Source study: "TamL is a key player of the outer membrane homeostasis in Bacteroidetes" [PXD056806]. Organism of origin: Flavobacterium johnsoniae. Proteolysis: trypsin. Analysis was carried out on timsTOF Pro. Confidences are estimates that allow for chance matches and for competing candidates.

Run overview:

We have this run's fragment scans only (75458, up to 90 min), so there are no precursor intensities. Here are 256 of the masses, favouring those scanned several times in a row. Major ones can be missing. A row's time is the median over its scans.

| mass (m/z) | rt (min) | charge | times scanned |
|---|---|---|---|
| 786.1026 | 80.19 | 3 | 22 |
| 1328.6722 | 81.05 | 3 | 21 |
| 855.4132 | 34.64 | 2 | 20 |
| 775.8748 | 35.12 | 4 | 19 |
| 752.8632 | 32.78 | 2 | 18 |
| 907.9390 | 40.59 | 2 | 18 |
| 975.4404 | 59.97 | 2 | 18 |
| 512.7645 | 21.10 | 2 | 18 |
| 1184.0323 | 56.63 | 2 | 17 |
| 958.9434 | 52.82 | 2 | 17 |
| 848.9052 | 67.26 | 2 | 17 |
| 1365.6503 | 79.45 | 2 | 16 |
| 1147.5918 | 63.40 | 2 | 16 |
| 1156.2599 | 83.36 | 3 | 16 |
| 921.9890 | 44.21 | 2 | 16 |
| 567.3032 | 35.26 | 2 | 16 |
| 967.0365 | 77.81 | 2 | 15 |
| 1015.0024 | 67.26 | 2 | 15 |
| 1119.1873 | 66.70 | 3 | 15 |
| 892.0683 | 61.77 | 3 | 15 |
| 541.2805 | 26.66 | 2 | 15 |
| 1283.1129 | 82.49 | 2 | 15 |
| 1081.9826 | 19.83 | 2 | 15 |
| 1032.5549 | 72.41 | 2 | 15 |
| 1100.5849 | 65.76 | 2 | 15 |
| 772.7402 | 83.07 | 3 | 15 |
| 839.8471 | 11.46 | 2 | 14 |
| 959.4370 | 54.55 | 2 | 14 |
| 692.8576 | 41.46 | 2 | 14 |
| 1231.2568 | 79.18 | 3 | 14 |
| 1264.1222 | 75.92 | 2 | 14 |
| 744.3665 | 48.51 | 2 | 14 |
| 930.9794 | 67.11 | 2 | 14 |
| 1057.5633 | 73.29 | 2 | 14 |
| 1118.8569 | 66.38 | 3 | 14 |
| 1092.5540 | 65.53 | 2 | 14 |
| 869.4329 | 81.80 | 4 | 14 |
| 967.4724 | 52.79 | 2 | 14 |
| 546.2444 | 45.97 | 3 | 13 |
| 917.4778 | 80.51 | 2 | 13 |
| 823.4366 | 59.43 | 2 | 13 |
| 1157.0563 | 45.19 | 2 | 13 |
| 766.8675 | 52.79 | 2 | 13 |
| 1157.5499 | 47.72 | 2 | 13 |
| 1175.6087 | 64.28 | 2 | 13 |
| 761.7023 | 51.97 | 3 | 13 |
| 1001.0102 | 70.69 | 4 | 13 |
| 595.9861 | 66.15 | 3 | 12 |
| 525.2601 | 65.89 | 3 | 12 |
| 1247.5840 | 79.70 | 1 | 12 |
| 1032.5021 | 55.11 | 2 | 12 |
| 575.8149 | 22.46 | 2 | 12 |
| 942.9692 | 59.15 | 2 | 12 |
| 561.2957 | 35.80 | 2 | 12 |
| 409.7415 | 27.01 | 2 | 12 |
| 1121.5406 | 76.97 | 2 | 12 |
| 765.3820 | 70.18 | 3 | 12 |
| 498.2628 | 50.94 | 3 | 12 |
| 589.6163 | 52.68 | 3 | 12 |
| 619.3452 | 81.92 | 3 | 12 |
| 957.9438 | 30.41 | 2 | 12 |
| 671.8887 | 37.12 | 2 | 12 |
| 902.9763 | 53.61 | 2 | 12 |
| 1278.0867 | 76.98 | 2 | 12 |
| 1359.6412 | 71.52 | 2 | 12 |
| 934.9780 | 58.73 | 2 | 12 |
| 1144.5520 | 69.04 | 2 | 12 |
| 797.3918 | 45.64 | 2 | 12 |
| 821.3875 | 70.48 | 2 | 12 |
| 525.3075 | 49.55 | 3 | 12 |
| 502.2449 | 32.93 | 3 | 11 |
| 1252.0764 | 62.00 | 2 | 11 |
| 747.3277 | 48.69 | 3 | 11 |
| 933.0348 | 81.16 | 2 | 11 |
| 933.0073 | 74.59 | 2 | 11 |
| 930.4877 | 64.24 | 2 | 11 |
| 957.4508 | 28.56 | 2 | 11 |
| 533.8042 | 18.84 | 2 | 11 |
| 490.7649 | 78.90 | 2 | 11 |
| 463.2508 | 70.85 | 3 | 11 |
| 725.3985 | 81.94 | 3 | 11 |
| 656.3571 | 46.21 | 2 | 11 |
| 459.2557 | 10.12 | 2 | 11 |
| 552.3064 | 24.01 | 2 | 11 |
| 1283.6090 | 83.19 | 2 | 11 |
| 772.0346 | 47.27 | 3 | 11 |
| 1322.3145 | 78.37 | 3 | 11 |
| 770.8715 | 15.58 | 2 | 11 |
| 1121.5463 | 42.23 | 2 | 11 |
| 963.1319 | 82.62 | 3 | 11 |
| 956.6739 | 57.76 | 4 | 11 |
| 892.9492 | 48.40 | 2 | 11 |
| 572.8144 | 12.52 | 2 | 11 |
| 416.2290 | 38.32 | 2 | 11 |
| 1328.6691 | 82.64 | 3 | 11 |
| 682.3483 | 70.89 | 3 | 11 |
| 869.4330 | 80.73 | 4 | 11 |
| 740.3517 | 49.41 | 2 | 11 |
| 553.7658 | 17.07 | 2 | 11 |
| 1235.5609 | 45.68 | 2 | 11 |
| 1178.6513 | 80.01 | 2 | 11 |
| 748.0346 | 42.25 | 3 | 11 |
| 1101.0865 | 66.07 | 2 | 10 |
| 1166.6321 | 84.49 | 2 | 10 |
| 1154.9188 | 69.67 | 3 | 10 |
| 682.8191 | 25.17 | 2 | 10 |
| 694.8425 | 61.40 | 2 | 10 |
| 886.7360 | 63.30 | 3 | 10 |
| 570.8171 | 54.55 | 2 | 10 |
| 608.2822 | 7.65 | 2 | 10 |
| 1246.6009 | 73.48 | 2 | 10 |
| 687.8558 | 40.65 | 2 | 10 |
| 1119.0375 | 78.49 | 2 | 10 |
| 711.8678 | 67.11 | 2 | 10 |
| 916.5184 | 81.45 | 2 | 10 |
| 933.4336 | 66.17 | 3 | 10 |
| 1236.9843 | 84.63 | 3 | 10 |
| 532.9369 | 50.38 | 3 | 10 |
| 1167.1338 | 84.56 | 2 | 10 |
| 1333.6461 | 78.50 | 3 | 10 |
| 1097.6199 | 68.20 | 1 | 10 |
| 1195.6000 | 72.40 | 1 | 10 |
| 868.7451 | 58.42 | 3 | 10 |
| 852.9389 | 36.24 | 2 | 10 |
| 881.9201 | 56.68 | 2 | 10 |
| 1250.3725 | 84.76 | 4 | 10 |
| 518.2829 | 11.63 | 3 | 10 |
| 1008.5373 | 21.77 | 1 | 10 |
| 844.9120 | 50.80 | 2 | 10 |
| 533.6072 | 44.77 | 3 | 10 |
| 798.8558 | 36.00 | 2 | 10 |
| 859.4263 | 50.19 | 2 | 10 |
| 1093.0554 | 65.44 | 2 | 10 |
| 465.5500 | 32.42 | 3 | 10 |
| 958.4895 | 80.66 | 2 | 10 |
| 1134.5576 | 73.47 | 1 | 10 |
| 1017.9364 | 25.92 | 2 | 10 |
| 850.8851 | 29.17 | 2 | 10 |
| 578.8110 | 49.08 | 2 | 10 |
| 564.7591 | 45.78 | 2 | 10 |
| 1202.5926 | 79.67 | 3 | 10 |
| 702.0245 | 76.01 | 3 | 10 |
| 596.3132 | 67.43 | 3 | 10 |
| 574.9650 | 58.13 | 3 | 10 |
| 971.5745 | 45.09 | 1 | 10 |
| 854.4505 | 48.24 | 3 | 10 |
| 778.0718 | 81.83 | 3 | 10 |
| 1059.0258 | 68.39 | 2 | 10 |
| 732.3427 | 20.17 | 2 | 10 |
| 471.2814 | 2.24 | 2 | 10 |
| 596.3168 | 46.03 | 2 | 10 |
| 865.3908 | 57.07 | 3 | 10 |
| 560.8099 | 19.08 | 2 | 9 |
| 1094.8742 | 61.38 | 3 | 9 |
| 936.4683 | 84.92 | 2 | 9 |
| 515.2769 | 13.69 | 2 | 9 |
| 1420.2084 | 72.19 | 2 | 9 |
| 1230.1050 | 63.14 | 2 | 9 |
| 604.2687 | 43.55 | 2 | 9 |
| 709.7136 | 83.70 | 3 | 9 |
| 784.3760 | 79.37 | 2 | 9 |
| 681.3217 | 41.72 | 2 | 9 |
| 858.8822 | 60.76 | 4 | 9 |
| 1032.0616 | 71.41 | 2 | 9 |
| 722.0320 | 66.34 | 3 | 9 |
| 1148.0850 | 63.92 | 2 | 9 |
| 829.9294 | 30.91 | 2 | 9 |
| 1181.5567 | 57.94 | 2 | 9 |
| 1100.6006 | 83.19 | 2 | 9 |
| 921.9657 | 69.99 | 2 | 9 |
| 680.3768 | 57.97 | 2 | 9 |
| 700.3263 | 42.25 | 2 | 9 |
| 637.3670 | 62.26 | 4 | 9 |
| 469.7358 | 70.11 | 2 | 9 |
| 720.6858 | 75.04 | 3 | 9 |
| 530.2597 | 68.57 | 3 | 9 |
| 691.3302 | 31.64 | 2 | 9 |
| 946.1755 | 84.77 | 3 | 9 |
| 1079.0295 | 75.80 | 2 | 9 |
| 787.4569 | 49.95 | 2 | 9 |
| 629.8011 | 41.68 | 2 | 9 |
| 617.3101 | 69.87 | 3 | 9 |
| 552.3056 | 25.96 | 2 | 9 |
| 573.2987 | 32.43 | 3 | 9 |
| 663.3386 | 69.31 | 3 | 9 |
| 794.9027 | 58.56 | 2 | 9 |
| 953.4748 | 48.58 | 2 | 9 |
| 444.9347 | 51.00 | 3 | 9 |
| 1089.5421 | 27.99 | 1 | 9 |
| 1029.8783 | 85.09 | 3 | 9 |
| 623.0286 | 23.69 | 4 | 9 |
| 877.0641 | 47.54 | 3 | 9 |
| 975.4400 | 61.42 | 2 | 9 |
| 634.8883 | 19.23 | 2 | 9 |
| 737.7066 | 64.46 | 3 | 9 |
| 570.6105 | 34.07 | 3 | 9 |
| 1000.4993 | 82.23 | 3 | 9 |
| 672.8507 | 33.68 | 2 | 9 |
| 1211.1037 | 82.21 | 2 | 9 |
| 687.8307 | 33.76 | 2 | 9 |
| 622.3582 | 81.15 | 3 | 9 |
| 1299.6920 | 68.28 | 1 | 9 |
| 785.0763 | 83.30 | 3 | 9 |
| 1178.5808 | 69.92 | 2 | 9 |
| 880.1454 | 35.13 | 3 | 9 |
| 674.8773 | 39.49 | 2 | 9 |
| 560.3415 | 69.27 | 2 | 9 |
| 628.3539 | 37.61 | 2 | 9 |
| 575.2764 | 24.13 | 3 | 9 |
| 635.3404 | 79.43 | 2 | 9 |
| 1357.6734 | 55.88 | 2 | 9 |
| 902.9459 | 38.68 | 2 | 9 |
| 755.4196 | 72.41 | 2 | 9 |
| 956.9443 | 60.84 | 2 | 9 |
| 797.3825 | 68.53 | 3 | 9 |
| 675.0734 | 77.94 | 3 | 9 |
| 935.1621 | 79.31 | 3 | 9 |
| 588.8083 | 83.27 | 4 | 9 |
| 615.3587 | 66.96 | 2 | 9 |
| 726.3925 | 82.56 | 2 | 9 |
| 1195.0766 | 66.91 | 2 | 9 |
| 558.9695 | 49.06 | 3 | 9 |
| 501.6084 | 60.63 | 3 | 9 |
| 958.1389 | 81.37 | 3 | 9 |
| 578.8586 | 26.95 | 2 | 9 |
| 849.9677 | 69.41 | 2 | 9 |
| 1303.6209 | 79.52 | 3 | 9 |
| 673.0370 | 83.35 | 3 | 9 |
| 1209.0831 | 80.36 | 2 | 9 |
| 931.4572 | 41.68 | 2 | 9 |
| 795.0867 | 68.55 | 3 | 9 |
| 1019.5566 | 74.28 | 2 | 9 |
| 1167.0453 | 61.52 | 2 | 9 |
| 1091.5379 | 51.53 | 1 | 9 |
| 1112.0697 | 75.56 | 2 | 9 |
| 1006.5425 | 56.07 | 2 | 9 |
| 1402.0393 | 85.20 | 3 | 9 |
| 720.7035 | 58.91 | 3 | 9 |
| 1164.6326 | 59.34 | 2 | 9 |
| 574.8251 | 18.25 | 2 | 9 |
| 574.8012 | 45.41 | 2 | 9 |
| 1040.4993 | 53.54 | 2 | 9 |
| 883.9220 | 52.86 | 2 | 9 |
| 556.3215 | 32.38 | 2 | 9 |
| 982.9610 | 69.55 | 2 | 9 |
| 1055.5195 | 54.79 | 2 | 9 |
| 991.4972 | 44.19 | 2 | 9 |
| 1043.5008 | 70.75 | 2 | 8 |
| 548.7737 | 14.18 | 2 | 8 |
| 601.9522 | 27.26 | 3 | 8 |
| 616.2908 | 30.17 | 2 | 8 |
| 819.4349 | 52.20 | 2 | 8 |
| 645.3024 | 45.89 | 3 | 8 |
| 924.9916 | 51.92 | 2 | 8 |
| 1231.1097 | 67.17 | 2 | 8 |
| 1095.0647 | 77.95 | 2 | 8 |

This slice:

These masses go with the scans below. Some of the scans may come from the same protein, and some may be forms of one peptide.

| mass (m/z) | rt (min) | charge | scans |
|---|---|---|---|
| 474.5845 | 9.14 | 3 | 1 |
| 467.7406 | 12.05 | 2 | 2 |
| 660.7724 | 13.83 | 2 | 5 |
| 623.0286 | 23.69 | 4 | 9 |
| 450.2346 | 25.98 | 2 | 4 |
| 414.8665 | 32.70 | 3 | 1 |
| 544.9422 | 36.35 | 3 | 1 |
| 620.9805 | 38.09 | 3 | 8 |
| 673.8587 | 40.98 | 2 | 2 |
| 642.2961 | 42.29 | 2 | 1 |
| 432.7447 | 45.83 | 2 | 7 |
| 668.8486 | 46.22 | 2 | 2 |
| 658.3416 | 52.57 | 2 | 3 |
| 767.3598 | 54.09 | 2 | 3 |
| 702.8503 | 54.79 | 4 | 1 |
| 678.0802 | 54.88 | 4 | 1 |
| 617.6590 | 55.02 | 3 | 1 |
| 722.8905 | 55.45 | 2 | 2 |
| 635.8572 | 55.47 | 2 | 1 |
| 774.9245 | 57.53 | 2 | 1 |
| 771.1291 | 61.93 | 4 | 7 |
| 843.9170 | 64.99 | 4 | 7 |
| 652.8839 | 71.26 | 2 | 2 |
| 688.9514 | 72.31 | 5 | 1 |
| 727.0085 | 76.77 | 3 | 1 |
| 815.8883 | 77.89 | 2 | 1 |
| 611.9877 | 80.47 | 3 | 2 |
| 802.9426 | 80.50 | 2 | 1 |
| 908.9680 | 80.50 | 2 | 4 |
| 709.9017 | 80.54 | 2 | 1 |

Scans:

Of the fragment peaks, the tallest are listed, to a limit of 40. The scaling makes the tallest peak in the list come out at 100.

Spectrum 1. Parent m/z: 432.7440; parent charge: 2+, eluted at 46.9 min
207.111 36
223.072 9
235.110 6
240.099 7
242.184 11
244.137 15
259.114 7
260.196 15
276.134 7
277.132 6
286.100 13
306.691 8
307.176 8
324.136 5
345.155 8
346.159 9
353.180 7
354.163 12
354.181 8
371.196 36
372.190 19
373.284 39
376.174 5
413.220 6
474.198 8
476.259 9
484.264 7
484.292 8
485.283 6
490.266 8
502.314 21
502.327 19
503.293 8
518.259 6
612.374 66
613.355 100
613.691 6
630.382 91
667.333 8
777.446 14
Peaks accounted for: 207.111: a(2) | 235.110: b(2) | 260.196: y(2) | 276.134: FQ internal | 306.691: y(5)-18(2+) | 307.176: y(5)-17(2+) | 345.155: b(3)-18 | 353.180: QEL-18 internal | 371.196: QEL internal | 373.284: y(3) | 474.198: b(4)-18 | 502.327: y(4) | 518.259: FQEL internal | 612.374: y(5)-18 | 613.355: y(5)-17 | 630.382: y(5) | 777.446: y(6)
Sequence: SFQELIK
Match probability: 98%
From: OmpA/MotB domain protein (Fjoh_0697, A5FM39)

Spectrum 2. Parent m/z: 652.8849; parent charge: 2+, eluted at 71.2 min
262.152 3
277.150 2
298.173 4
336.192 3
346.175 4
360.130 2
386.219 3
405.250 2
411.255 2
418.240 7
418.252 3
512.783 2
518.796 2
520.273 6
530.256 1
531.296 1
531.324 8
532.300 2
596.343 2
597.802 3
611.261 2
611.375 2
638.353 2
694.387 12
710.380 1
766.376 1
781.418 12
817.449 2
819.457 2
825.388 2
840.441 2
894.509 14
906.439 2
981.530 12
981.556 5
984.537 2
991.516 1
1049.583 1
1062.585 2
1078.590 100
Peaks accounted for: 262.152: y(2) | 298.173: LPS internal | 411.255: b(4) | 418.240: y(4) | 531.324: y(5) | 596.343: y(11)(2+) | 611.375: b(6) | 694.387: y(6) | 781.418: y(7) | 894.509: y(8) | 981.530: y(9) | 1078.590: y(10)
Sequence: ILPSLSYIGVSR
Match probability: 99%
From: OmpA/MotB domain protein (Fjoh_0697, A5FM39)

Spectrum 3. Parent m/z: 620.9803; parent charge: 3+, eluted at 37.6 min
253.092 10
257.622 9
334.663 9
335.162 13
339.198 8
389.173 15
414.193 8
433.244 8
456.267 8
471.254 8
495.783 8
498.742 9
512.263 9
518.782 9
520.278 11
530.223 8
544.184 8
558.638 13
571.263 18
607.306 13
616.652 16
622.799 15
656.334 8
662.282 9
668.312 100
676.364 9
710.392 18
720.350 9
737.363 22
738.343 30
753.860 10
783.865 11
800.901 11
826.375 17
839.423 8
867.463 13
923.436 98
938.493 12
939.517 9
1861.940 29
Peaks accounted for: 253.092: HD internal | 257.622: y(4)(2+) | 334.663: y(6)(2+) | 520.278: b(4) | 571.263: y(5) | 668.312: y(6) | 826.375: y(8) | 867.463: b(7) | 923.436: y(9) | 938.493: b(8)
Sequence: IDKYVTFAPSAPGHDSR
Match probability: 90%
From: OmpA/MotB domain protein (Fjoh_0697, A5FM39)

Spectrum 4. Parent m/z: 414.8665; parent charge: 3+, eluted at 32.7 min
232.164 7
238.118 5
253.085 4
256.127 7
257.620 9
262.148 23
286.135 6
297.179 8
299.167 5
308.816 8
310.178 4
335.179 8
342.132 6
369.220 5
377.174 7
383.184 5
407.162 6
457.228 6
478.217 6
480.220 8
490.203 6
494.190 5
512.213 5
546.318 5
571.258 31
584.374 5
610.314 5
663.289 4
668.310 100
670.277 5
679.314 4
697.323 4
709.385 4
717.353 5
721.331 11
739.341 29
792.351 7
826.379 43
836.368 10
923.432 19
Against scan 3, the neutral mass is about 618.34 Da lighter. Recurring here: scan 3's y(4)(2+), y(5), y(6), y(8) and y(9).
Peaks accounted for: 238.118: APS-18 internal | 256.127: APS internal | 257.620: y(4)(2+) | 262.148: y(2) | 286.135: y(5)(2+) | 377.174: y(3) | 571.258: y(5) | 668.310: y(6) | 721.331: y(7)-18 | 739.341: y(7) | 826.379: y(8) | 923.432: y(9)
Sequence: TFAPSAPGHDSR
Match probability: 99%
From: OmpA/MotB domain protein (Fjoh_0697, A5FM39)

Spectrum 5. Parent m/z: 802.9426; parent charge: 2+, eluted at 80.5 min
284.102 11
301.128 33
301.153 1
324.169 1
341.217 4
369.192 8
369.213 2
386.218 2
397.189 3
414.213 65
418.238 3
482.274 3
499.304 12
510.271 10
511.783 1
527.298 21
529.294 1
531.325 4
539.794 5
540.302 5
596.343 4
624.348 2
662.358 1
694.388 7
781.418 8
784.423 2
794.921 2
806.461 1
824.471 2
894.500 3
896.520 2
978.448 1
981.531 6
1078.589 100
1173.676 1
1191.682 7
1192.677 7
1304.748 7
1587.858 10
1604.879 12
Relative to scan 2, the neutral mass is about 300.12 Da heavier. Shared peaks include that scan's y(4), y(5), y(6), y(7), y(8), y(9), y(10) and y(11)(2+).
Peaks accounted for: 284.102: b(2)-17 | 301.128: b(2) | 341.217: NIL internal | 386.218: a(3) | 397.189: b(3)-17 | 414.213: b(3) | 418.238: y(4) | 482.274: y(9)-18(2+) | 499.304: a(4) | 510.271: b(4)-17 | 527.298: b(4) | 531.325: y(5) | 539.794: y(10)(2+) | 596.343: y(11)(2+) | 624.348: b(5) | 694.388: y(6) | 781.418: y(7) | 806.461: b(7)-18 | 824.471: b(7) | 894.500: y(8) | 981.531: y(9) | 1078.589: y(10) | 1173.676: y(11)-18 | 1191.682: y(11) | 1192.677: y(11) 13C | 1304.748: y(12) | 1604.879: prec
Sequence: WNILPSLSYIGVSR
Match probability: 99%
From: OmpA/MotB domain protein (Fjoh_0697, A5FM39)

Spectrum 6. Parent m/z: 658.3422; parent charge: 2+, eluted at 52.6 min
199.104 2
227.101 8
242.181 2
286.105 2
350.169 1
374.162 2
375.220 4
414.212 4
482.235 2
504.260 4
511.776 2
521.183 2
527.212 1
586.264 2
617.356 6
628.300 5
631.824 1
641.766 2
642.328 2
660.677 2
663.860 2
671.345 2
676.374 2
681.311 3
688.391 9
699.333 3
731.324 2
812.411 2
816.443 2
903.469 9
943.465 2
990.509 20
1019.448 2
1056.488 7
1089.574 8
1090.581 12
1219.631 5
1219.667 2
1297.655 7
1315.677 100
Peaks accounted for: 199.104: a(2) | 227.101: b(2) | 375.220: y(3) | 504.260: y(4) | 617.356: y(5) | 628.300: b(6) | 681.311: b(7)-18 | 688.391: y(6) | 699.333: b(7) | 812.411: b(8) | 816.443: y(7) | 903.469: y(8) | 990.509: y(9) | 1056.488: b(10) | 1089.574: y(10) | 1315.677: prec
Sequence: PEVSSQALEDLK
Match probability: 99%
From: OmpA/MotB domain protein (Fjoh_0697, A5FM39)

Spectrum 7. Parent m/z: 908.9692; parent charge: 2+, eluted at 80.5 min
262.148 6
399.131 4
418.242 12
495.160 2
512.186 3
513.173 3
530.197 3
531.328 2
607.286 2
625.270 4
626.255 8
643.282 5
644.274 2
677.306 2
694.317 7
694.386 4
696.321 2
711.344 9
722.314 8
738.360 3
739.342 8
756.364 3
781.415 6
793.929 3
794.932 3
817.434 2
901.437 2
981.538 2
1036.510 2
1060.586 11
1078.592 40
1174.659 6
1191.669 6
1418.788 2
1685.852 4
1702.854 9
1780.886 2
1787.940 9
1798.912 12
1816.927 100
Peaks accounted for: 262.148: y(2) | 399.131: b(3) | 418.242: y(4) | 495.160: b(4)-18 | 513.173: b(4) | 531.328: y(5) | 626.255: b(5) | 694.386: y(6) | 711.344: a(6) | 722.314: b(6)-17 | 739.342: b(6) | 781.415: y(7) | 793.929: y(14)-18(2+) | 981.538: y(9) | 1036.510: b(9) | 1060.586: y(10)-18 | 1078.592: y(10) | 1174.659: y(11)-17 | 1191.669: y(11) | 1418.788: y(13) | 1816.927: prec
Sequence: DN(-17.03)WNILPSLSYIGVSR
Match probability: 45%
From: OmpA/MotB domain protein (Fjoh_0697, A5FM39), if the peptide is right

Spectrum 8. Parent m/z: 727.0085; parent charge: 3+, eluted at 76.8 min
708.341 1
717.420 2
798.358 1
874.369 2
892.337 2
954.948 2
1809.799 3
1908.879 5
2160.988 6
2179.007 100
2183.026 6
Peaks accounted for: 717.420: y(7) | 892.337: b(9) | 954.948: y(17)(2+) | 1809.799: y(16) | 1908.879: y(17) | 2179.007: prec
Sequence: GNVVTNPGDLMYYGIDATIK + a calcium ion in place of two protons (+37.947 Da) (site open)
Match probability: 40%
From: OmpA/MotB domain protein (Fjoh_0697, A5FM39), if the peptide is right

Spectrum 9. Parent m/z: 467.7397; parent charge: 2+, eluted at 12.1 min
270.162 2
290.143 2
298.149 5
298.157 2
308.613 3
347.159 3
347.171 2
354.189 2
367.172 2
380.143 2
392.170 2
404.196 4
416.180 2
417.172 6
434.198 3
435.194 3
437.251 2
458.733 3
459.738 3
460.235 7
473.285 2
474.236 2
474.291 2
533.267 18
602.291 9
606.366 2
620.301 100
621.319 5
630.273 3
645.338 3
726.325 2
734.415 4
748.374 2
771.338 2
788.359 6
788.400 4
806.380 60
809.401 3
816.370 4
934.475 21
Peaks accounted for: 290.143: y(2) | 298.157: b(2)-17 | 347.171: y(3) | 417.172: y(4)-17 | 434.198: y(4) | 458.733: prec-18(2+) | 533.267: y(5) | 602.291: y(6)-18 | 620.301: y(6) | 645.338: b(6) | 788.359: y(7)-18 | 806.380: y(7) | 934.475: prec
Sequence: KWSVSGDR
Match probability: 99%
From: OmpA/MotB domain protein (Fjoh_0697, A5FM39)

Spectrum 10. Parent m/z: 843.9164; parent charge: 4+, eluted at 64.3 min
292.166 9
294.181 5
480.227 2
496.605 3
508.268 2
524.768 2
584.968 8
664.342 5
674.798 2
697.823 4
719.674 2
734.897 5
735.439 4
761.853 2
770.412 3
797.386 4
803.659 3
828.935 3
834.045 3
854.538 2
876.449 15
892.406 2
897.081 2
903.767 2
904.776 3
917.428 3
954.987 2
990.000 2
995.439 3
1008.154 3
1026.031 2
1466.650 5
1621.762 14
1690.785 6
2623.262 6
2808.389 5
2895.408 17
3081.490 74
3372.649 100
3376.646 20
Peaks accounted for: 292.166: b(2) | 294.181: y(2) | 664.342: b(5) | 697.823: b(12)(2+) | 734.897: y(13)(2+) | 735.439: y(7) | 761.853: b(14)(2+) | 770.412: y(14)(2+) | 876.449: y(16)(2+) | 903.767: y(26)(3+) | 917.428: b(17)(2+) | 990.000: y(19)(2+) | 1621.762: b(15) | 2808.389: y(27) | 2895.408: y(28) | 3081.490: y(29) | 3372.649: prec
Sequence: YKWSVSGDREDAAGVPDAPSHFQHTAGLVFK
Match probability: 90%
From: OmpA/MotB domain protein (Fjoh_0697, A5FM39)

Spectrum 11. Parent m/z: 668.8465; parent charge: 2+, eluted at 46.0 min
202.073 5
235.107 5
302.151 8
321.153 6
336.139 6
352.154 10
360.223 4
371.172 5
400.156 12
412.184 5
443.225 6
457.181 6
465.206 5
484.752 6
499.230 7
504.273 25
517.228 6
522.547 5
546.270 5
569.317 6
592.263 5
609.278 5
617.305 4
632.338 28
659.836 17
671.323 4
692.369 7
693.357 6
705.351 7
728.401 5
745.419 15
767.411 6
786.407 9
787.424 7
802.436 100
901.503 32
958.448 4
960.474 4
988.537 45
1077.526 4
Peaks accounted for: 235.107: FS internal | 360.223: y(3) | 504.273: y(5) | 592.263: b(7) | 632.338: y(6) | 659.836: prec-18(2+) | 705.351: b(8) | 745.419: y(7) | 802.436: y(8) | 901.503: y(9) | 988.537: y(10)
Sequence: GSGFSVGLQGSVNK
Match probability: 99%
From: OmpA/MotB domain protein (Fjoh_0697, A5FM39)

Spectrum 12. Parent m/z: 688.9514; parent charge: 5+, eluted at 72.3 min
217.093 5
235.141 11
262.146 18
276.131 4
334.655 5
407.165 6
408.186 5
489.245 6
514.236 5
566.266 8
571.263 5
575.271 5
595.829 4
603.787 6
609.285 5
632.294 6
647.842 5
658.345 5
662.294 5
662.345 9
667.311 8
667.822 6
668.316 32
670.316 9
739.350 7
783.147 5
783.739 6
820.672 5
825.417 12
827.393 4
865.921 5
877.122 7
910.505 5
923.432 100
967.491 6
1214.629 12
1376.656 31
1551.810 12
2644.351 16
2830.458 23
Relative to scan 3, the neutral mass is about 1579.80 Da heavier. Shared peaks include scan 3's y(5), y(6), y(6)(2+) and y(9).
Peaks accounted for: 235.141: a(2) | 262.146: y(2) | 276.131: y(8)(3+) | 334.655: y(6)(2+) | 407.165: PGHD internal | 514.236: y(4) | 571.263: y(5) | 668.316: y(6) | 739.350: y(7) | 825.417: y(23)(3+) | 865.921: y(16)-17(2+) | 923.432: y(9) | 967.491: b(10) | 2644.351: y(25) | 2830.458: y(27)
Sequence: YVGSGFSVGLQGSVNKIDKYVTFAPSAPGHDSR
Match probability: 90%
From: OmpA/MotB domain protein (Fjoh_0697, A5FM39)

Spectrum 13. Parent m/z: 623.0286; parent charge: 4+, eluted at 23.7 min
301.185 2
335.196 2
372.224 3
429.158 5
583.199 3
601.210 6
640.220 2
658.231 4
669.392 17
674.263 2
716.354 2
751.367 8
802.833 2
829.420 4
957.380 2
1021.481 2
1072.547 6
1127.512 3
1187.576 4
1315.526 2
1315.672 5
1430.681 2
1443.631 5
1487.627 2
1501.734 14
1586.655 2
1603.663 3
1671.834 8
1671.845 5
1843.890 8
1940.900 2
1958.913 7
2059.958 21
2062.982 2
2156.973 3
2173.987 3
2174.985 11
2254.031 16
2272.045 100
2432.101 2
Peaks accounted for: 301.185: y(3) | 335.196: y(7)(2+) | 372.224: y(4) | 429.158: PDTD internal | 601.210: PDTDGD internal | 669.392: y(7) | 751.367: y(14)(2+) | 829.420: y(8) | 1021.481: y(20)-18(2+) | 1072.547: y(10) | 1127.512: y(22)-18(2+) | 1187.576: y(11) | 1315.672: y(12) | 1430.681: y(13) | 1501.734: y(14) | 1671.834: y(16) | 1843.890: y(18) | 1940.900: y(19)-18 | 1958.913: y(19) | 2059.958: y(20) | 2156.973: y(21)-18 | 2174.985: y(21) | 2254.031: y(22)-18 | 2272.045: y(22) | 2432.101: y(23)
Sequence: GC(+57.02)PDTDGDGIADKDDKC(+57.02)PTVAGPK
Match probability: 99%
From: OmpA/MotB domain protein (Fjoh_0697, A5FM39)

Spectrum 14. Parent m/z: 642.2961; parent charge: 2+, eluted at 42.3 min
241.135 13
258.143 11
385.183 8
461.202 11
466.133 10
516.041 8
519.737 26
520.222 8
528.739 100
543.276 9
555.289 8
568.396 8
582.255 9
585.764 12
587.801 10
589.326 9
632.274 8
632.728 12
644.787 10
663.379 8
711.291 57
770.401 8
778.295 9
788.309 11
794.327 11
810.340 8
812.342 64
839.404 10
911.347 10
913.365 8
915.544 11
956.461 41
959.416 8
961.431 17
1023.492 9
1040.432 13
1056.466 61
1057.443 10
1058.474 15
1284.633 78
Peaks accounted for: 519.737: y(9)-18(2+) | 520.222: y(9)-17(2+) | 528.739: y(9)(2+) | 555.289: b(5)-18 | 585.764: y(10)(2+) | 711.291: y(6) | 794.327: y(7)-18 | 812.342: y(7) | 959.416: y(8) | 1056.466: y(9)
Sequence: LNPFTGDDYNK
Match probability: 99%
From: DUF4230 domain-containing protein (SAMN05444388_11392, A0A1M5UCK7)

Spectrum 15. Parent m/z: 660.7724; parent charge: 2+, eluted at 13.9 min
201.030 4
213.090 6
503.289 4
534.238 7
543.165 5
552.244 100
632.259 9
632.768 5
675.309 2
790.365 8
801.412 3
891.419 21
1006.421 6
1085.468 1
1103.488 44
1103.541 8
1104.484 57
Compared with scan 13, this peptide measures about 1168.56 Da lighter. Moved by the same mass: that scan's y(16) to 503.289 (y(5) here), y(19) to 790.365 (y(8) here), y(20) to 891.419 (y(9) here), y(21) to 1006.421 (y(10) here), y(22) to 1103.488 (y(11) here).
Peaks accounted for: 213.090: PD internal | 503.289: y(5) | 552.244: y(11)(2+) | 632.259: y(12)(2+) | 790.365: y(8) | 891.419: y(9) | 1006.421: y(10) | 1085.468: y(11)-18 | 1103.488: y(11) | 1104.484: y(11) 13C
Sequence: GC(+57.02)PDTDGDGIADK
Match probability: 99%
From: OmpA/MotB domain protein (Fjoh_0697, A5FM39)

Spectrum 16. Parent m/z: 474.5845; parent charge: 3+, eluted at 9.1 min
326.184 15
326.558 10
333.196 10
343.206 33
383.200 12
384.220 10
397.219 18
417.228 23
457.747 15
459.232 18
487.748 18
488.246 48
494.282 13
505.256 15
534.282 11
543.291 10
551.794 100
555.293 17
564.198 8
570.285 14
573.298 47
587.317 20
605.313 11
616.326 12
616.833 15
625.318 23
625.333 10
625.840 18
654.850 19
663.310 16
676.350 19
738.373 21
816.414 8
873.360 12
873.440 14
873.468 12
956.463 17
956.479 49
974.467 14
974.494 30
Peaks accounted for: 326.184: y(3)-17 | 343.206: y(3) | 487.748: y(9)(2+) | 543.291: y(10)-17(2+) | 551.794: y(10)(2+) | 555.293: y(5)-18 | 573.298: y(5) | 616.326: y(11)-18(2+) | 616.833: y(11)-18(2+) 13C | 625.333: y(11)(2+) | 816.414: y(7) | 873.440: y(8) | 956.479: y(9)-18 | 974.494: y(9)
Sequence: ATFKTGDKETPAR
Match probability: 99%
From: OmpA/MotB domain protein (Fjoh_0697, A5FM39)

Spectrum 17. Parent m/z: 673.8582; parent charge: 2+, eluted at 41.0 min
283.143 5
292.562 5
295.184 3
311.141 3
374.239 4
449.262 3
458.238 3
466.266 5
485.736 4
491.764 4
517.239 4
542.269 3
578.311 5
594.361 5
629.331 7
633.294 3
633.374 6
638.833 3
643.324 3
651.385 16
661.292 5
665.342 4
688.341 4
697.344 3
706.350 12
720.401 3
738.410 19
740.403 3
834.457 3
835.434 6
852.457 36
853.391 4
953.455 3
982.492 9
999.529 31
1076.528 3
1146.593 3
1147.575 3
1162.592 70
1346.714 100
Peaks accounted for: 283.143: YF-28 internal | 311.141: YF internal | 466.266: y(4) | 594.361: y(5) | 629.331: y(11)-18(2+) | 633.374: y(6)-18 | 651.385: y(6) | 665.342: prec-17(2+) | 720.401: y(7)-18 | 738.410: y(7) | 834.457: y(8)-18 | 835.434: y(8)-17 | 852.457: y(8) | 982.492: y(9)-17 | 999.529: y(9) | 1162.592: y(10) | 1346.714: prec
Sequence: AIYFNSGKATFK
Match probability: 99%
From: OmpA/MotB domain protein (Fjoh_0697, A5FM39)

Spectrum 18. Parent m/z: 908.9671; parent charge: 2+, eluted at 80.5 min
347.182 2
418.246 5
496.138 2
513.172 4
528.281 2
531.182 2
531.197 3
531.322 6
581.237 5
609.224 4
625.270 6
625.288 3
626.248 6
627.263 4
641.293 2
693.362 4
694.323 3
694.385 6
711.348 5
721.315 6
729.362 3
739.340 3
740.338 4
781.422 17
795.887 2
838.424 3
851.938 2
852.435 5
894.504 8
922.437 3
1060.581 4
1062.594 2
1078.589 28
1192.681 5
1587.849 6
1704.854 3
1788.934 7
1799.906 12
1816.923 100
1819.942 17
Against scan 5, this peptide measures about 212.05 Da heavier. The peaks in common include that scan's y(4), y(5), y(6), y(7), y(8) and y(10). Shifted by that mass: that scan's b(2) to 513.172 (b(4) here), b(3) to 626.248 (b(5) here), b(4) to 739.340 (b(6) here).
Peaks accounted for: 418.246: y(4) | 496.138: b(4)-17 | 513.172: b(4) | 531.322: y(5) | 609.224: b(5)-17 | 626.248: b(5) | 694.385: y(6) | 711.348: a(6) | 739.340: b(6) | 781.422: y(7) | 894.504: y(8) | 1060.581: y(10)-18 | 1078.589: y(10) | 1587.849: y(14) | 1816.923: prec
Sequence: DNWN(-17.03)ILPSLSYIGVSR
Match probability: 60%
Next best: DN(-17.03)WNILPSLSYIGVSR, probability 10%
Same sequence; the site is what is uncertain.
From: OmpA/MotB domain protein (Fjoh_0697, A5FM39), if the peptide is right

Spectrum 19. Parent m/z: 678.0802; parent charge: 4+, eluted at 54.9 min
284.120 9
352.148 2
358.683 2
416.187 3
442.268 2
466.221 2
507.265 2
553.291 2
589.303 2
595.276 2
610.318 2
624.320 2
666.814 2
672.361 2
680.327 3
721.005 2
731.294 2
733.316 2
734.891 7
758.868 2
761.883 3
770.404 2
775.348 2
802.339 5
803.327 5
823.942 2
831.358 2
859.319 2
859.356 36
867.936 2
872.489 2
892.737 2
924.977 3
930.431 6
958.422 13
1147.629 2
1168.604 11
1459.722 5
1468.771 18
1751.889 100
Relative to scan 10, this peptide measures about 663.34 Da lighter. Recurring here: scan 10's y(13)(2+) and y(14)(2+). Shifted by that mass: scan 10's b(15) to 958.422 (b(10) here).
Peaks accounted for: 416.187: b(4) | 731.294: b(7) | 734.891: y(13)(2+) | 761.883: y(14)-17(2+) | 770.404: y(14)(2+) | 802.339: b(8) | 831.358: a(9) | 859.356: b(9) | 867.936: y(16)-17(2+) | 872.489: y(8) | 930.431: a(10) | 958.422: b(10) | 1147.629: y(10) | 1468.771: y(13) | 1751.889: y(16)
Sequence: SGDREDAAGVPDAPSHFQHTAGLVFK
Match probability: 90%
From: OmpA/MotB domain protein (Fjoh_0697, A5FM39)

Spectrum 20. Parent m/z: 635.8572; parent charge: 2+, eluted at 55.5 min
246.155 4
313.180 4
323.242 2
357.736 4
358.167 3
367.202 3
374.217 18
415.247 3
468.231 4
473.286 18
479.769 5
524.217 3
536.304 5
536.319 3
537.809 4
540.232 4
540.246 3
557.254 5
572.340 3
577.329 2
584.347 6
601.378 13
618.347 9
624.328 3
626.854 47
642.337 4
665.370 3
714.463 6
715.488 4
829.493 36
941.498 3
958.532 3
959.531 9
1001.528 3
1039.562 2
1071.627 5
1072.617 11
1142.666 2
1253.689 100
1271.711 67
Peaks accounted for: 246.155: y(2) | 357.736: y(6)(2+) | 374.217: y(3) | 415.247: y(7)(2+) | 473.286: y(4) | 479.769: y(8)(2+) | 536.304: y(9)(2+) | 540.232: b(5)-17 | 557.254: b(5) | 584.347: y(5)-17 | 601.378: y(5) | 626.854: prec-18(2+) | 714.463: y(6) | 829.493: y(7) | 941.498: y(8)-17 | 958.532: y(8) | 1071.627: y(9) | 1142.666: y(10)
Sequence: QALEDLKVQAR
Match probability: 99%
From: OmpA/MotB domain protein (Fjoh_0697, A5FM39)

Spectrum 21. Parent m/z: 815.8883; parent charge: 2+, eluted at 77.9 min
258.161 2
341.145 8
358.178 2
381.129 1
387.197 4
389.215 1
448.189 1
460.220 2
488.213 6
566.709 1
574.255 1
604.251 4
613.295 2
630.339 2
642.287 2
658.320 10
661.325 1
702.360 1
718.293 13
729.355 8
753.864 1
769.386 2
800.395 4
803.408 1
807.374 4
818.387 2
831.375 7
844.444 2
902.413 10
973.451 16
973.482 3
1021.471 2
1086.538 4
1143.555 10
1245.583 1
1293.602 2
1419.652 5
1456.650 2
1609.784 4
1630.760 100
Peaks accounted for: 341.145: b(3) | 387.197: y(3) | 389.215: FGLA internal | 460.220: a(4) | 488.213: b(4) | 604.251: y(5) | 658.320: b(6) | 718.293: y(6) | 729.355: b(7) | 800.395: b(8) | 807.374: prec-17(2+) | 831.375: y(7) | 902.413: y(8) | 973.451: y(9) | 1086.538: y(10) | 1143.555: y(11) | 1456.650: b(14) | 1630.760: prec
Sequence: PNEFGLAALNGC(+57.02)PDR
Match probability: 99%
From: OmpA/MotB domain protein (Fjoh_0697, A5FM39)

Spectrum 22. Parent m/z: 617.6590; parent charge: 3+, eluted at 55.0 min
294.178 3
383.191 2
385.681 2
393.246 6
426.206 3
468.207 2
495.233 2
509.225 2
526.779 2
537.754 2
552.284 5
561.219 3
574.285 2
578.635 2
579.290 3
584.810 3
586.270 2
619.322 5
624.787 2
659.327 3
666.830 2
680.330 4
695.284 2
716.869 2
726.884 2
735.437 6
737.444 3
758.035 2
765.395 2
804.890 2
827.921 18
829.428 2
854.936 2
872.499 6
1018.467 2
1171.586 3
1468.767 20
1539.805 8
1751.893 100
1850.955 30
Compared with scan 19, this peptide measures about 858.34 Da lighter. Shared peaks include that scan's y(8), y(13) and y(16).
Peaks accounted for: 294.178: y(2) | 383.191: b(4) | 393.246: y(3) | 426.206: b(8)(2+) | 468.207: PDAPS internal | 552.284: y(15)(3+) | 735.437: y(7) | 827.921: y(15)(2+) | 872.499: y(8) | 1468.767: y(13) | 1539.805: y(14) | 1751.893: y(16) | 1850.955: prec
Sequence: VPDAPSHFQHTAGLVFK
Match probability: 99%
From: OmpA/MotB domain protein (Fjoh_0697, A5FM39)

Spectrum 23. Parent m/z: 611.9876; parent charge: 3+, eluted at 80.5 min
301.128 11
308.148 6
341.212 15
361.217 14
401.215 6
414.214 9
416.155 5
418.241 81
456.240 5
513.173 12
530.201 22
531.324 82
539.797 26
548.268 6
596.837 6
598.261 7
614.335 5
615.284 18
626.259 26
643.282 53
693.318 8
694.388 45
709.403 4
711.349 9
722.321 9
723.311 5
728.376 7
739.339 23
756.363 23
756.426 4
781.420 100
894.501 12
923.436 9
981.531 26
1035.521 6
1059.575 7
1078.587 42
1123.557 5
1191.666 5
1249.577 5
Against scan 5, the neutral mass is about 229.07 Da heavier. Recurring here: scan 5's y(5), y(6), y(7), y(8), y(9), y(10), y(10)(2+) and y(11). Shifted by that mass: that scan's b(2) to 530.201 (b(4) here), b(3) to 643.282 (b(5) here), b(4) to 756.363 (b(6) here).
Peaks accounted for: 301.128: NW internal | 361.217: y(3) | 401.215: y(4)-17 | 414.214: WNI internal | 416.155: b(3) | 418.241: y(4) | 513.173: b(4)-17 | 530.201: b(4) | 531.324: y(5) | 539.797: y(10)(2+) | 548.268: PSLSY internal | 615.284: a(5) | 626.259: b(5)-17 | 643.282: b(5) | 694.388: y(6) | 728.376: a(6) | 739.339: b(6)-17 | 756.363: b(6) | 781.420: y(7) | 894.501: y(8) | 981.531: y(9) | 1035.521: b(9)-18 | 1078.587: y(10) | 1191.666: y(11)
Sequence: DNWNILPSLSYIGVSR
Match probability: 99%
From: OmpA/MotB domain protein (Fjoh_0697, A5FM39)

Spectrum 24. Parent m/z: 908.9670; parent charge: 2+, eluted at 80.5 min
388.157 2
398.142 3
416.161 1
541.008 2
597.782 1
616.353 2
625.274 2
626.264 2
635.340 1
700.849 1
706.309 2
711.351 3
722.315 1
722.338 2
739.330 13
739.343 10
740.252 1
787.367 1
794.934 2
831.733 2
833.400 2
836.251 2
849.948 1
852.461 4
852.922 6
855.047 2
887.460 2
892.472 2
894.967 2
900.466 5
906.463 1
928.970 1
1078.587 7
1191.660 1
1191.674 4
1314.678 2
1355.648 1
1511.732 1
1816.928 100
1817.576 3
Peaks accounted for: 388.157: a(3) | 398.142: b(3)-18 | 416.161: b(3) | 626.264: b(5) | 711.351: a(6) | 722.315: b(6)-17 | 739.343: b(6) | 900.466: prec-17(2+) | 1078.587: y(10) | 1191.674: y(11) | 1816.928: prec
Sequence: DNWN(-17.03)ILPSLSYIGVSR
Match probability: 35%
From: OmpA/MotB domain protein (Fjoh_0697, A5FM39), if the peptide is right

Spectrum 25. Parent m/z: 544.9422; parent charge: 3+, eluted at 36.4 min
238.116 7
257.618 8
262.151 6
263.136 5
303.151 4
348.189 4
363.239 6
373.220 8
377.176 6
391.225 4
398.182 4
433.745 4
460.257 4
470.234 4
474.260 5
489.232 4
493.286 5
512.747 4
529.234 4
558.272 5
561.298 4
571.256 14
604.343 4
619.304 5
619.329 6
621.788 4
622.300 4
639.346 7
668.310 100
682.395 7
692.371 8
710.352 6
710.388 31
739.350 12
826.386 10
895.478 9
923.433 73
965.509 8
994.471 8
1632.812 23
Relative to scan 3, this peptide measures about 228.11 Da lighter. Recurring here: scan 3's y(4)(2+), y(5), y(6), y(8) and y(9). Shifted by that mass: scan 3's b(7) to 639.346 (b(5) here), b(8) to 710.388 (b(6) here).
Peaks accounted for: 257.618: y(4)(2+) | 262.151: y(2) | 348.189: VTF internal | 363.239: a(3) | 373.220: b(3)-18 | 377.176: y(3) | 474.260: b(9)-18(2+) | 489.232: y(10)-17(2+) | 571.256: y(5) | 621.788: y(12)(2+) | 639.346: b(5) | 668.310: y(6) | 682.395: a(6) | 692.371: b(6)-18 | 710.388: b(6) | 739.350: y(7) | 826.386: y(8) | 923.433: y(9) | 965.509: b(9) | 994.471: y(10) | 1632.812: prec
Sequence: KYVTFAPSAPGHDSR
Match probability: 99%
From: OmpA/MotB domain protein (Fjoh_0697, A5FM39)

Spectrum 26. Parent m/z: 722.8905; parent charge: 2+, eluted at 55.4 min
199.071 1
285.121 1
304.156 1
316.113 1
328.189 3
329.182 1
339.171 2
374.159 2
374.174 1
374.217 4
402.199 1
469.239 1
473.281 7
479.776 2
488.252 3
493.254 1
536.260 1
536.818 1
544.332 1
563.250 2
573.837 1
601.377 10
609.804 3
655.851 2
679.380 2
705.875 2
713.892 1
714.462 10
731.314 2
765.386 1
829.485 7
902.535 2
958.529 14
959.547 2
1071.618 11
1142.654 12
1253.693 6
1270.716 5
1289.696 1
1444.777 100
Compared with scan 20, this peptide measures about 174.07 Da heavier. Shared peaks include scan 20's y(4), y(5), y(6), y(7), y(8), y(8)(2+), y(9) and y(10). Shifted by that mass: scan 20's b(5) to 731.314 (b(7) here).
Peaks accounted for: 285.121: b(3)-18 | 374.174: b(4) | 374.217: y(3) | 469.239: b(5)-18 | 473.281: y(4) | 479.776: y(8)(2+) | 601.377: y(5) | 679.380: y(12)(2+) | 713.892: prec-18(2+) | 714.462: y(6) | 731.314: b(7) | 829.485: y(7) | 958.529: y(8) | 1071.618: y(9) | 1142.654: y(10) | 1253.693: y(11)-17 | 1270.716: y(11) | 1444.777: prec
Sequence: SSQALEDLKVQAR
Match probability: 99%
From: OmpA/MotB domain protein (Fjoh_0697, A5FM39)

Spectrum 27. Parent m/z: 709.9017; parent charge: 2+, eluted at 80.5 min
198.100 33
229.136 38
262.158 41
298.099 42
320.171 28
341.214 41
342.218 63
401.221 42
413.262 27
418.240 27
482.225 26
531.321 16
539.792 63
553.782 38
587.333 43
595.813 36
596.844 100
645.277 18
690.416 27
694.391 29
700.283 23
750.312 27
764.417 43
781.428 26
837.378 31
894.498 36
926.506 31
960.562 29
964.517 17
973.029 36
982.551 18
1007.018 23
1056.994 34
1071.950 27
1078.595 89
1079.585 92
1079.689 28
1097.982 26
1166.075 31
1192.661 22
Relative to scan 2, this peptide measures about 114.03 Da heavier. Recurring here: scan 2's y(4), y(5), y(6), y(7), y(8) and y(10).
Peaks accounted for: 341.214: b(3) | 401.221: y(4)-17 | 418.240: y(4) | 531.321: y(5) | 539.792: y(10)(2+) | 587.333: y(11)-18(2+) | 694.391: y(6) | 781.428: y(7) | 894.498: y(8) | 964.517: y(9)-17 | 1078.595: y(10)
Sequence: NILPSLSYIGVSR
Match probability: 99%
From: OmpA/MotB domain protein (Fjoh_0697, A5FM39)

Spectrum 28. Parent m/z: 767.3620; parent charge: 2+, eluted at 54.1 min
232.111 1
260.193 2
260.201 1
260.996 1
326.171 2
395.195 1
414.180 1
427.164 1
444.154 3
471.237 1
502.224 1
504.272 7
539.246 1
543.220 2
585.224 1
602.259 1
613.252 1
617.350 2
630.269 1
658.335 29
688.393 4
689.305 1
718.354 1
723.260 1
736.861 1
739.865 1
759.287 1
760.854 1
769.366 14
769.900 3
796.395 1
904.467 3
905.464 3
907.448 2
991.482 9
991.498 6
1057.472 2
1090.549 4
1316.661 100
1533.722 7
Compared with scan 6, the neutral mass is about 218.04 Da heavier. Shared peaks include scan 6's y(4), y(5) and y(6).
Peaks accounted for: 260.201: y(2) | 326.171: PEV internal | 444.154: b(4) | 504.272: y(4) | 543.220: b(5) | 617.350: y(5) | 688.393: y(6) | 904.467: y(8) | 905.464: y(8) 13C | 991.498: y(9) | 1090.549: y(10) | 1316.661: y(12) | 1533.722: prec
Sequence: GC(+57.02)PEVSSQ(+0.98)ALEDLK
Match probability: 98%
From: OmpA/MotB domain protein (Fjoh_0697, A5FM39)

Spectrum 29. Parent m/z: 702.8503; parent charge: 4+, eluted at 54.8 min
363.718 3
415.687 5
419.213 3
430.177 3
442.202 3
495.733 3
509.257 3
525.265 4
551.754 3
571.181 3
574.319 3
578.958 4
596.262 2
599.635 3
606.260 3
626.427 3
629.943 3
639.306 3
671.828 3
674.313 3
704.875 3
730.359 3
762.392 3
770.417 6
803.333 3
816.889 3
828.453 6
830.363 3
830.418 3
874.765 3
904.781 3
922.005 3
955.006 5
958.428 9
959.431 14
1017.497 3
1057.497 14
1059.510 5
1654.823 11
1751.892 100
Compared with scan 19, the neutral mass is about 99.08 Da heavier. Shared peaks include scan 19's y(14)(2+) and y(16). Shifted by that mass: that scan's b(7) to 830.363 (b(8) here), b(9) to 958.428 (b(10) here), b(10) to 1057.497 (b(11) here).
Peaks accounted for: 415.687: b(8)(2+) | 442.202: b(9)-18(2+) | 574.319: y(10)(2+) | 770.417: y(14)(2+) | 830.363: b(8) | 874.765: y(25)(3+) | 958.428: b(10) | 1057.497: b(11) | 1751.892: y(16)
Sequence: VSGDREDAAGVPDAPSHFQHTAGLVFK
Match probability: 90%
From: OmpA/MotB domain protein (Fjoh_0697, A5FM39)

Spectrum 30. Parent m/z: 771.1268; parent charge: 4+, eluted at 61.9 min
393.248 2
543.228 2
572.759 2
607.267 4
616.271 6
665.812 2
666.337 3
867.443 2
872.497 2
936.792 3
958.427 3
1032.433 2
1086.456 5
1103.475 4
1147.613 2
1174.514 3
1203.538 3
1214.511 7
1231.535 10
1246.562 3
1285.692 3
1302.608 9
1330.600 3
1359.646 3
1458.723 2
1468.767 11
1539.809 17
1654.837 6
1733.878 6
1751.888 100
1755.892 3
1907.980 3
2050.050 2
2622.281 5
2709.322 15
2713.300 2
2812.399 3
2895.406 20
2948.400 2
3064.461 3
Compared with scan 29, the neutral mass is about 273.11 Da heavier. Shared peaks include scan 29's y(16). Moved by the same mass: scan 29's b(8) to 1103.475 (b(10) here), b(10) to 1231.535 (b(12) here), b(11) to 1330.600 (b(13) here).
Peaks accounted for: 393.248: y(3) | 607.267: b(12)-18(2+) | 616.271: b(12)(2+) | 665.812: b(13)(2+) | 867.443: y(16)-18(2+) | 872.497: y(8) | 936.792: y(27)(3+) | 1032.433: b(9) | 1086.456: b(10)-17 | 1103.475: b(10) | 1147.613: y(10) | 1174.514: b(11) | 1203.538: a(12) | 1214.511: b(12)-17 | 1231.535: b(12) | 1302.608: a(13) | 1330.600: b(13) | 1468.767: y(13) | 1539.809: y(14) | 1654.837: y(15) | 1733.878: y(16)-18 | 1751.888: y(16) | 1907.980: y(18) | 2050.050: y(20) | 2622.281: y(25) | 2709.322: y(26) | 2895.406: y(28)
Sequence: WSVSGDREDAAGVPDAPSHFQHTAGLVFK
Match probability: 99%
From: OmpA/MotB domain protein (Fjoh_0697, A5FM39)

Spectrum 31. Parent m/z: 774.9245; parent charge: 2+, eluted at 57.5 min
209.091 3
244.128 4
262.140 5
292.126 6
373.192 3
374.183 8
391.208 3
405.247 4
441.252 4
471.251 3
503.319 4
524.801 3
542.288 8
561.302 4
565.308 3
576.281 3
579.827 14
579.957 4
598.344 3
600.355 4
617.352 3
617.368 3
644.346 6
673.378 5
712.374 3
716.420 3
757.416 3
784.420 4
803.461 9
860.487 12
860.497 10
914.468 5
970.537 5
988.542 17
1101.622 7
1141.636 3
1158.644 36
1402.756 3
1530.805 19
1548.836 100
Peaks accounted for: 244.128: y(2)-18 | 262.140: y(2) | 292.126: b(3) | 373.192: b(4)-18 | 503.319: y(4) | 561.302: b(6) | 579.827: y(11)(2+) | 617.368: y(5) | 644.346: b(13)(2+) | 716.420: y(6) | 803.461: y(7) | 860.487: y(8) | 914.468: b(10)-18 | 970.537: y(9)-18 | 988.542: y(9) | 1101.622: y(10) | 1141.636: y(11)-17 | 1158.644: y(11) | 1402.756: b(14) | 1548.836: prec
Sequence: GFSVGLQGSVNKIDK
Match probability: 99%
From: OmpA/MotB domain protein (Fjoh_0697, A5FM39)

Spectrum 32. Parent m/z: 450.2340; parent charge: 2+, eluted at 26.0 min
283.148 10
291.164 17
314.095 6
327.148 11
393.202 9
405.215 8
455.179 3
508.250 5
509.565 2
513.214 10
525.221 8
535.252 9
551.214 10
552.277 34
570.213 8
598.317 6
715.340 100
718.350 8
Against scan 17, the neutral mass is about 447.25 Da lighter. Shifted by that mass: scan 17's y(7) to 291.164 (y(3) here), y(8) to 405.215 (y(4) here), y(9) to 552.277 (y(5) here), y(10) to 715.340 (y(6) here).
Peaks accounted for: 291.164: y(3) | 405.215: y(4) | 535.252: y(5)-17 | 552.277: y(5) | 715.340: y(6)
Sequence: AIYFNSGK
Match probability: 99%
From: OmpA/MotB domain protein (Fjoh_0697, A5FM39)

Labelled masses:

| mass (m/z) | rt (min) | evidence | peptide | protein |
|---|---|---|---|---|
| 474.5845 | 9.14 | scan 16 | ATFKTGDKETPAR | OmpA/MotB domain protein (A5FM39) |
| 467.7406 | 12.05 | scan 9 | KWSVSGDR | OmpA/MotB domain protein (A5FM39) |
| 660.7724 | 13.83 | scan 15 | GC(+57.02)PDTDGDGIADK | OmpA/MotB domain protein (A5FM39) |
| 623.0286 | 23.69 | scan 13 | GC(+57.02)PDTDGDGIADKDDKC(+57.02)PTVAGPK | OmpA/MotB domain protein (A5FM39) |
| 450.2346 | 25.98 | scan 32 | AIYFNSGK | OmpA/MotB domain protein (A5FM39) |
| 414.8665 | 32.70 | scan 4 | TFAPSAPGHDSR | OmpA/MotB domain protein (A5FM39) |
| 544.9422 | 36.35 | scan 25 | KYVTFAPSAPGHDSR | OmpA/MotB domain protein (A5FM39) |
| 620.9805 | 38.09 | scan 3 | IDKYVTFAPSAPGHDSR | OmpA/MotB domain protein (A5FM39) |
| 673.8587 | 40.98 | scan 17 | AIYFNSGKATFK | OmpA/MotB domain protein (A5FM39) |
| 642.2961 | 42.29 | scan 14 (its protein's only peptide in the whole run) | LNPFTGDDYNK | DUF4230 domain-containing protein (A0A1M5UCK7) (rests on one peptide) |
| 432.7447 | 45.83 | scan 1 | SFQELIK | OmpA/MotB domain protein (A5FM39) |
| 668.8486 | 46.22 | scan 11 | GSGFSVGLQGSVNK | OmpA/MotB domain protein (A5FM39) |
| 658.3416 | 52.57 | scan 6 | PEVSSQALEDLK | OmpA/MotB domain protein (A5FM39) |
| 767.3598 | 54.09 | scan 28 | GC(+57.02)PEVSSQ(+0.98)ALEDLK | OmpA/MotB domain protein (A5FM39) |
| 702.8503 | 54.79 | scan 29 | VSGDREDAAGVPDAPSHFQHTAGLVFK | OmpA/MotB domain protein (A5FM39) |
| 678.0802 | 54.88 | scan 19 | SGDREDAAGVPDAPSHFQHTAGLVFK | OmpA/MotB domain protein (A5FM39) |
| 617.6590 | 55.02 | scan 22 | VPDAPSHFQHTAGLVFK | OmpA/MotB domain protein (A5FM39) |
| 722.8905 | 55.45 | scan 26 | SSQALEDLKVQAR | OmpA/MotB domain protein (A5FM39) |
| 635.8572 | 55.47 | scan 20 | QALEDLKVQAR | OmpA/MotB domain protein (A5FM39) |
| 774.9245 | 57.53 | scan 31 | GFSVGLQGSVNKIDK | OmpA/MotB domain protein (A5FM39) |
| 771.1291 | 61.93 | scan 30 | WSVSGDREDAAGVPDAPSHFQHTAGLVFK | OmpA/MotB domain protein (A5FM39) |
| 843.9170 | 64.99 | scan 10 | YKWSVSGDREDAAGVPDAPSHFQHTAGLVFK | OmpA/MotB domain protein (A5FM39) |
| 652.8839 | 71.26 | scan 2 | ILPSLSYIGVSR | OmpA/MotB domain protein (A5FM39) |
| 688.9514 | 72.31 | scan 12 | YVGSGFSVGLQGSVNKIDKYVTFAPSAPGHDSR | OmpA/MotB domain protein (A5FM39) |
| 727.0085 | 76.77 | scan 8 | GNVVTNPGDLMYYGIDATIK, carrying a calcium ion in place of two protons (+37.947 Da) at an undetermined site (only a guess) | OmpA/MotB domain protein (A5FM39), if the peptide is right |
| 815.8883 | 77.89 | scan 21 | PNEFGLAALNGC(+57.02)PDR | OmpA/MotB domain protein (A5FM39) |
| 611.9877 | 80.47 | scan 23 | DNWNILPSLSYIGVSR | OmpA/MotB domain protein (A5FM39) |
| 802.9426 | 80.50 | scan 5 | WNILPSLSYIGVSR | OmpA/MotB domain protein (A5FM39) |
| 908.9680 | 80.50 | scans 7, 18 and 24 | DNWN(-17.03)ILPSLSYIGVSR (uncertain) | OmpA/MotB domain protein (A5FM39), if the peptide is right |
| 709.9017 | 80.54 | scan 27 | NILPSLSYIGVSR | OmpA/MotB domain protein (A5FM39) |

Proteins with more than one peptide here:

- Scans 1, 2, 3, 4, 5, 6, 9, 10, 11, 12, 13, 15, 16, 17, 19, 20, 21, 22, 23, 25, 26, 27, 28, 29, 30, 31 and 32: 27 peptides of OmpA/MotB domain protein (Fjoh_0697, A5FM39). These scans cover residues 62-110, 132-138, 185-215, 261-275, 298-321 and 354-392 of its 487 residues. Scans 7, 8, 18 and 24 may belong here too.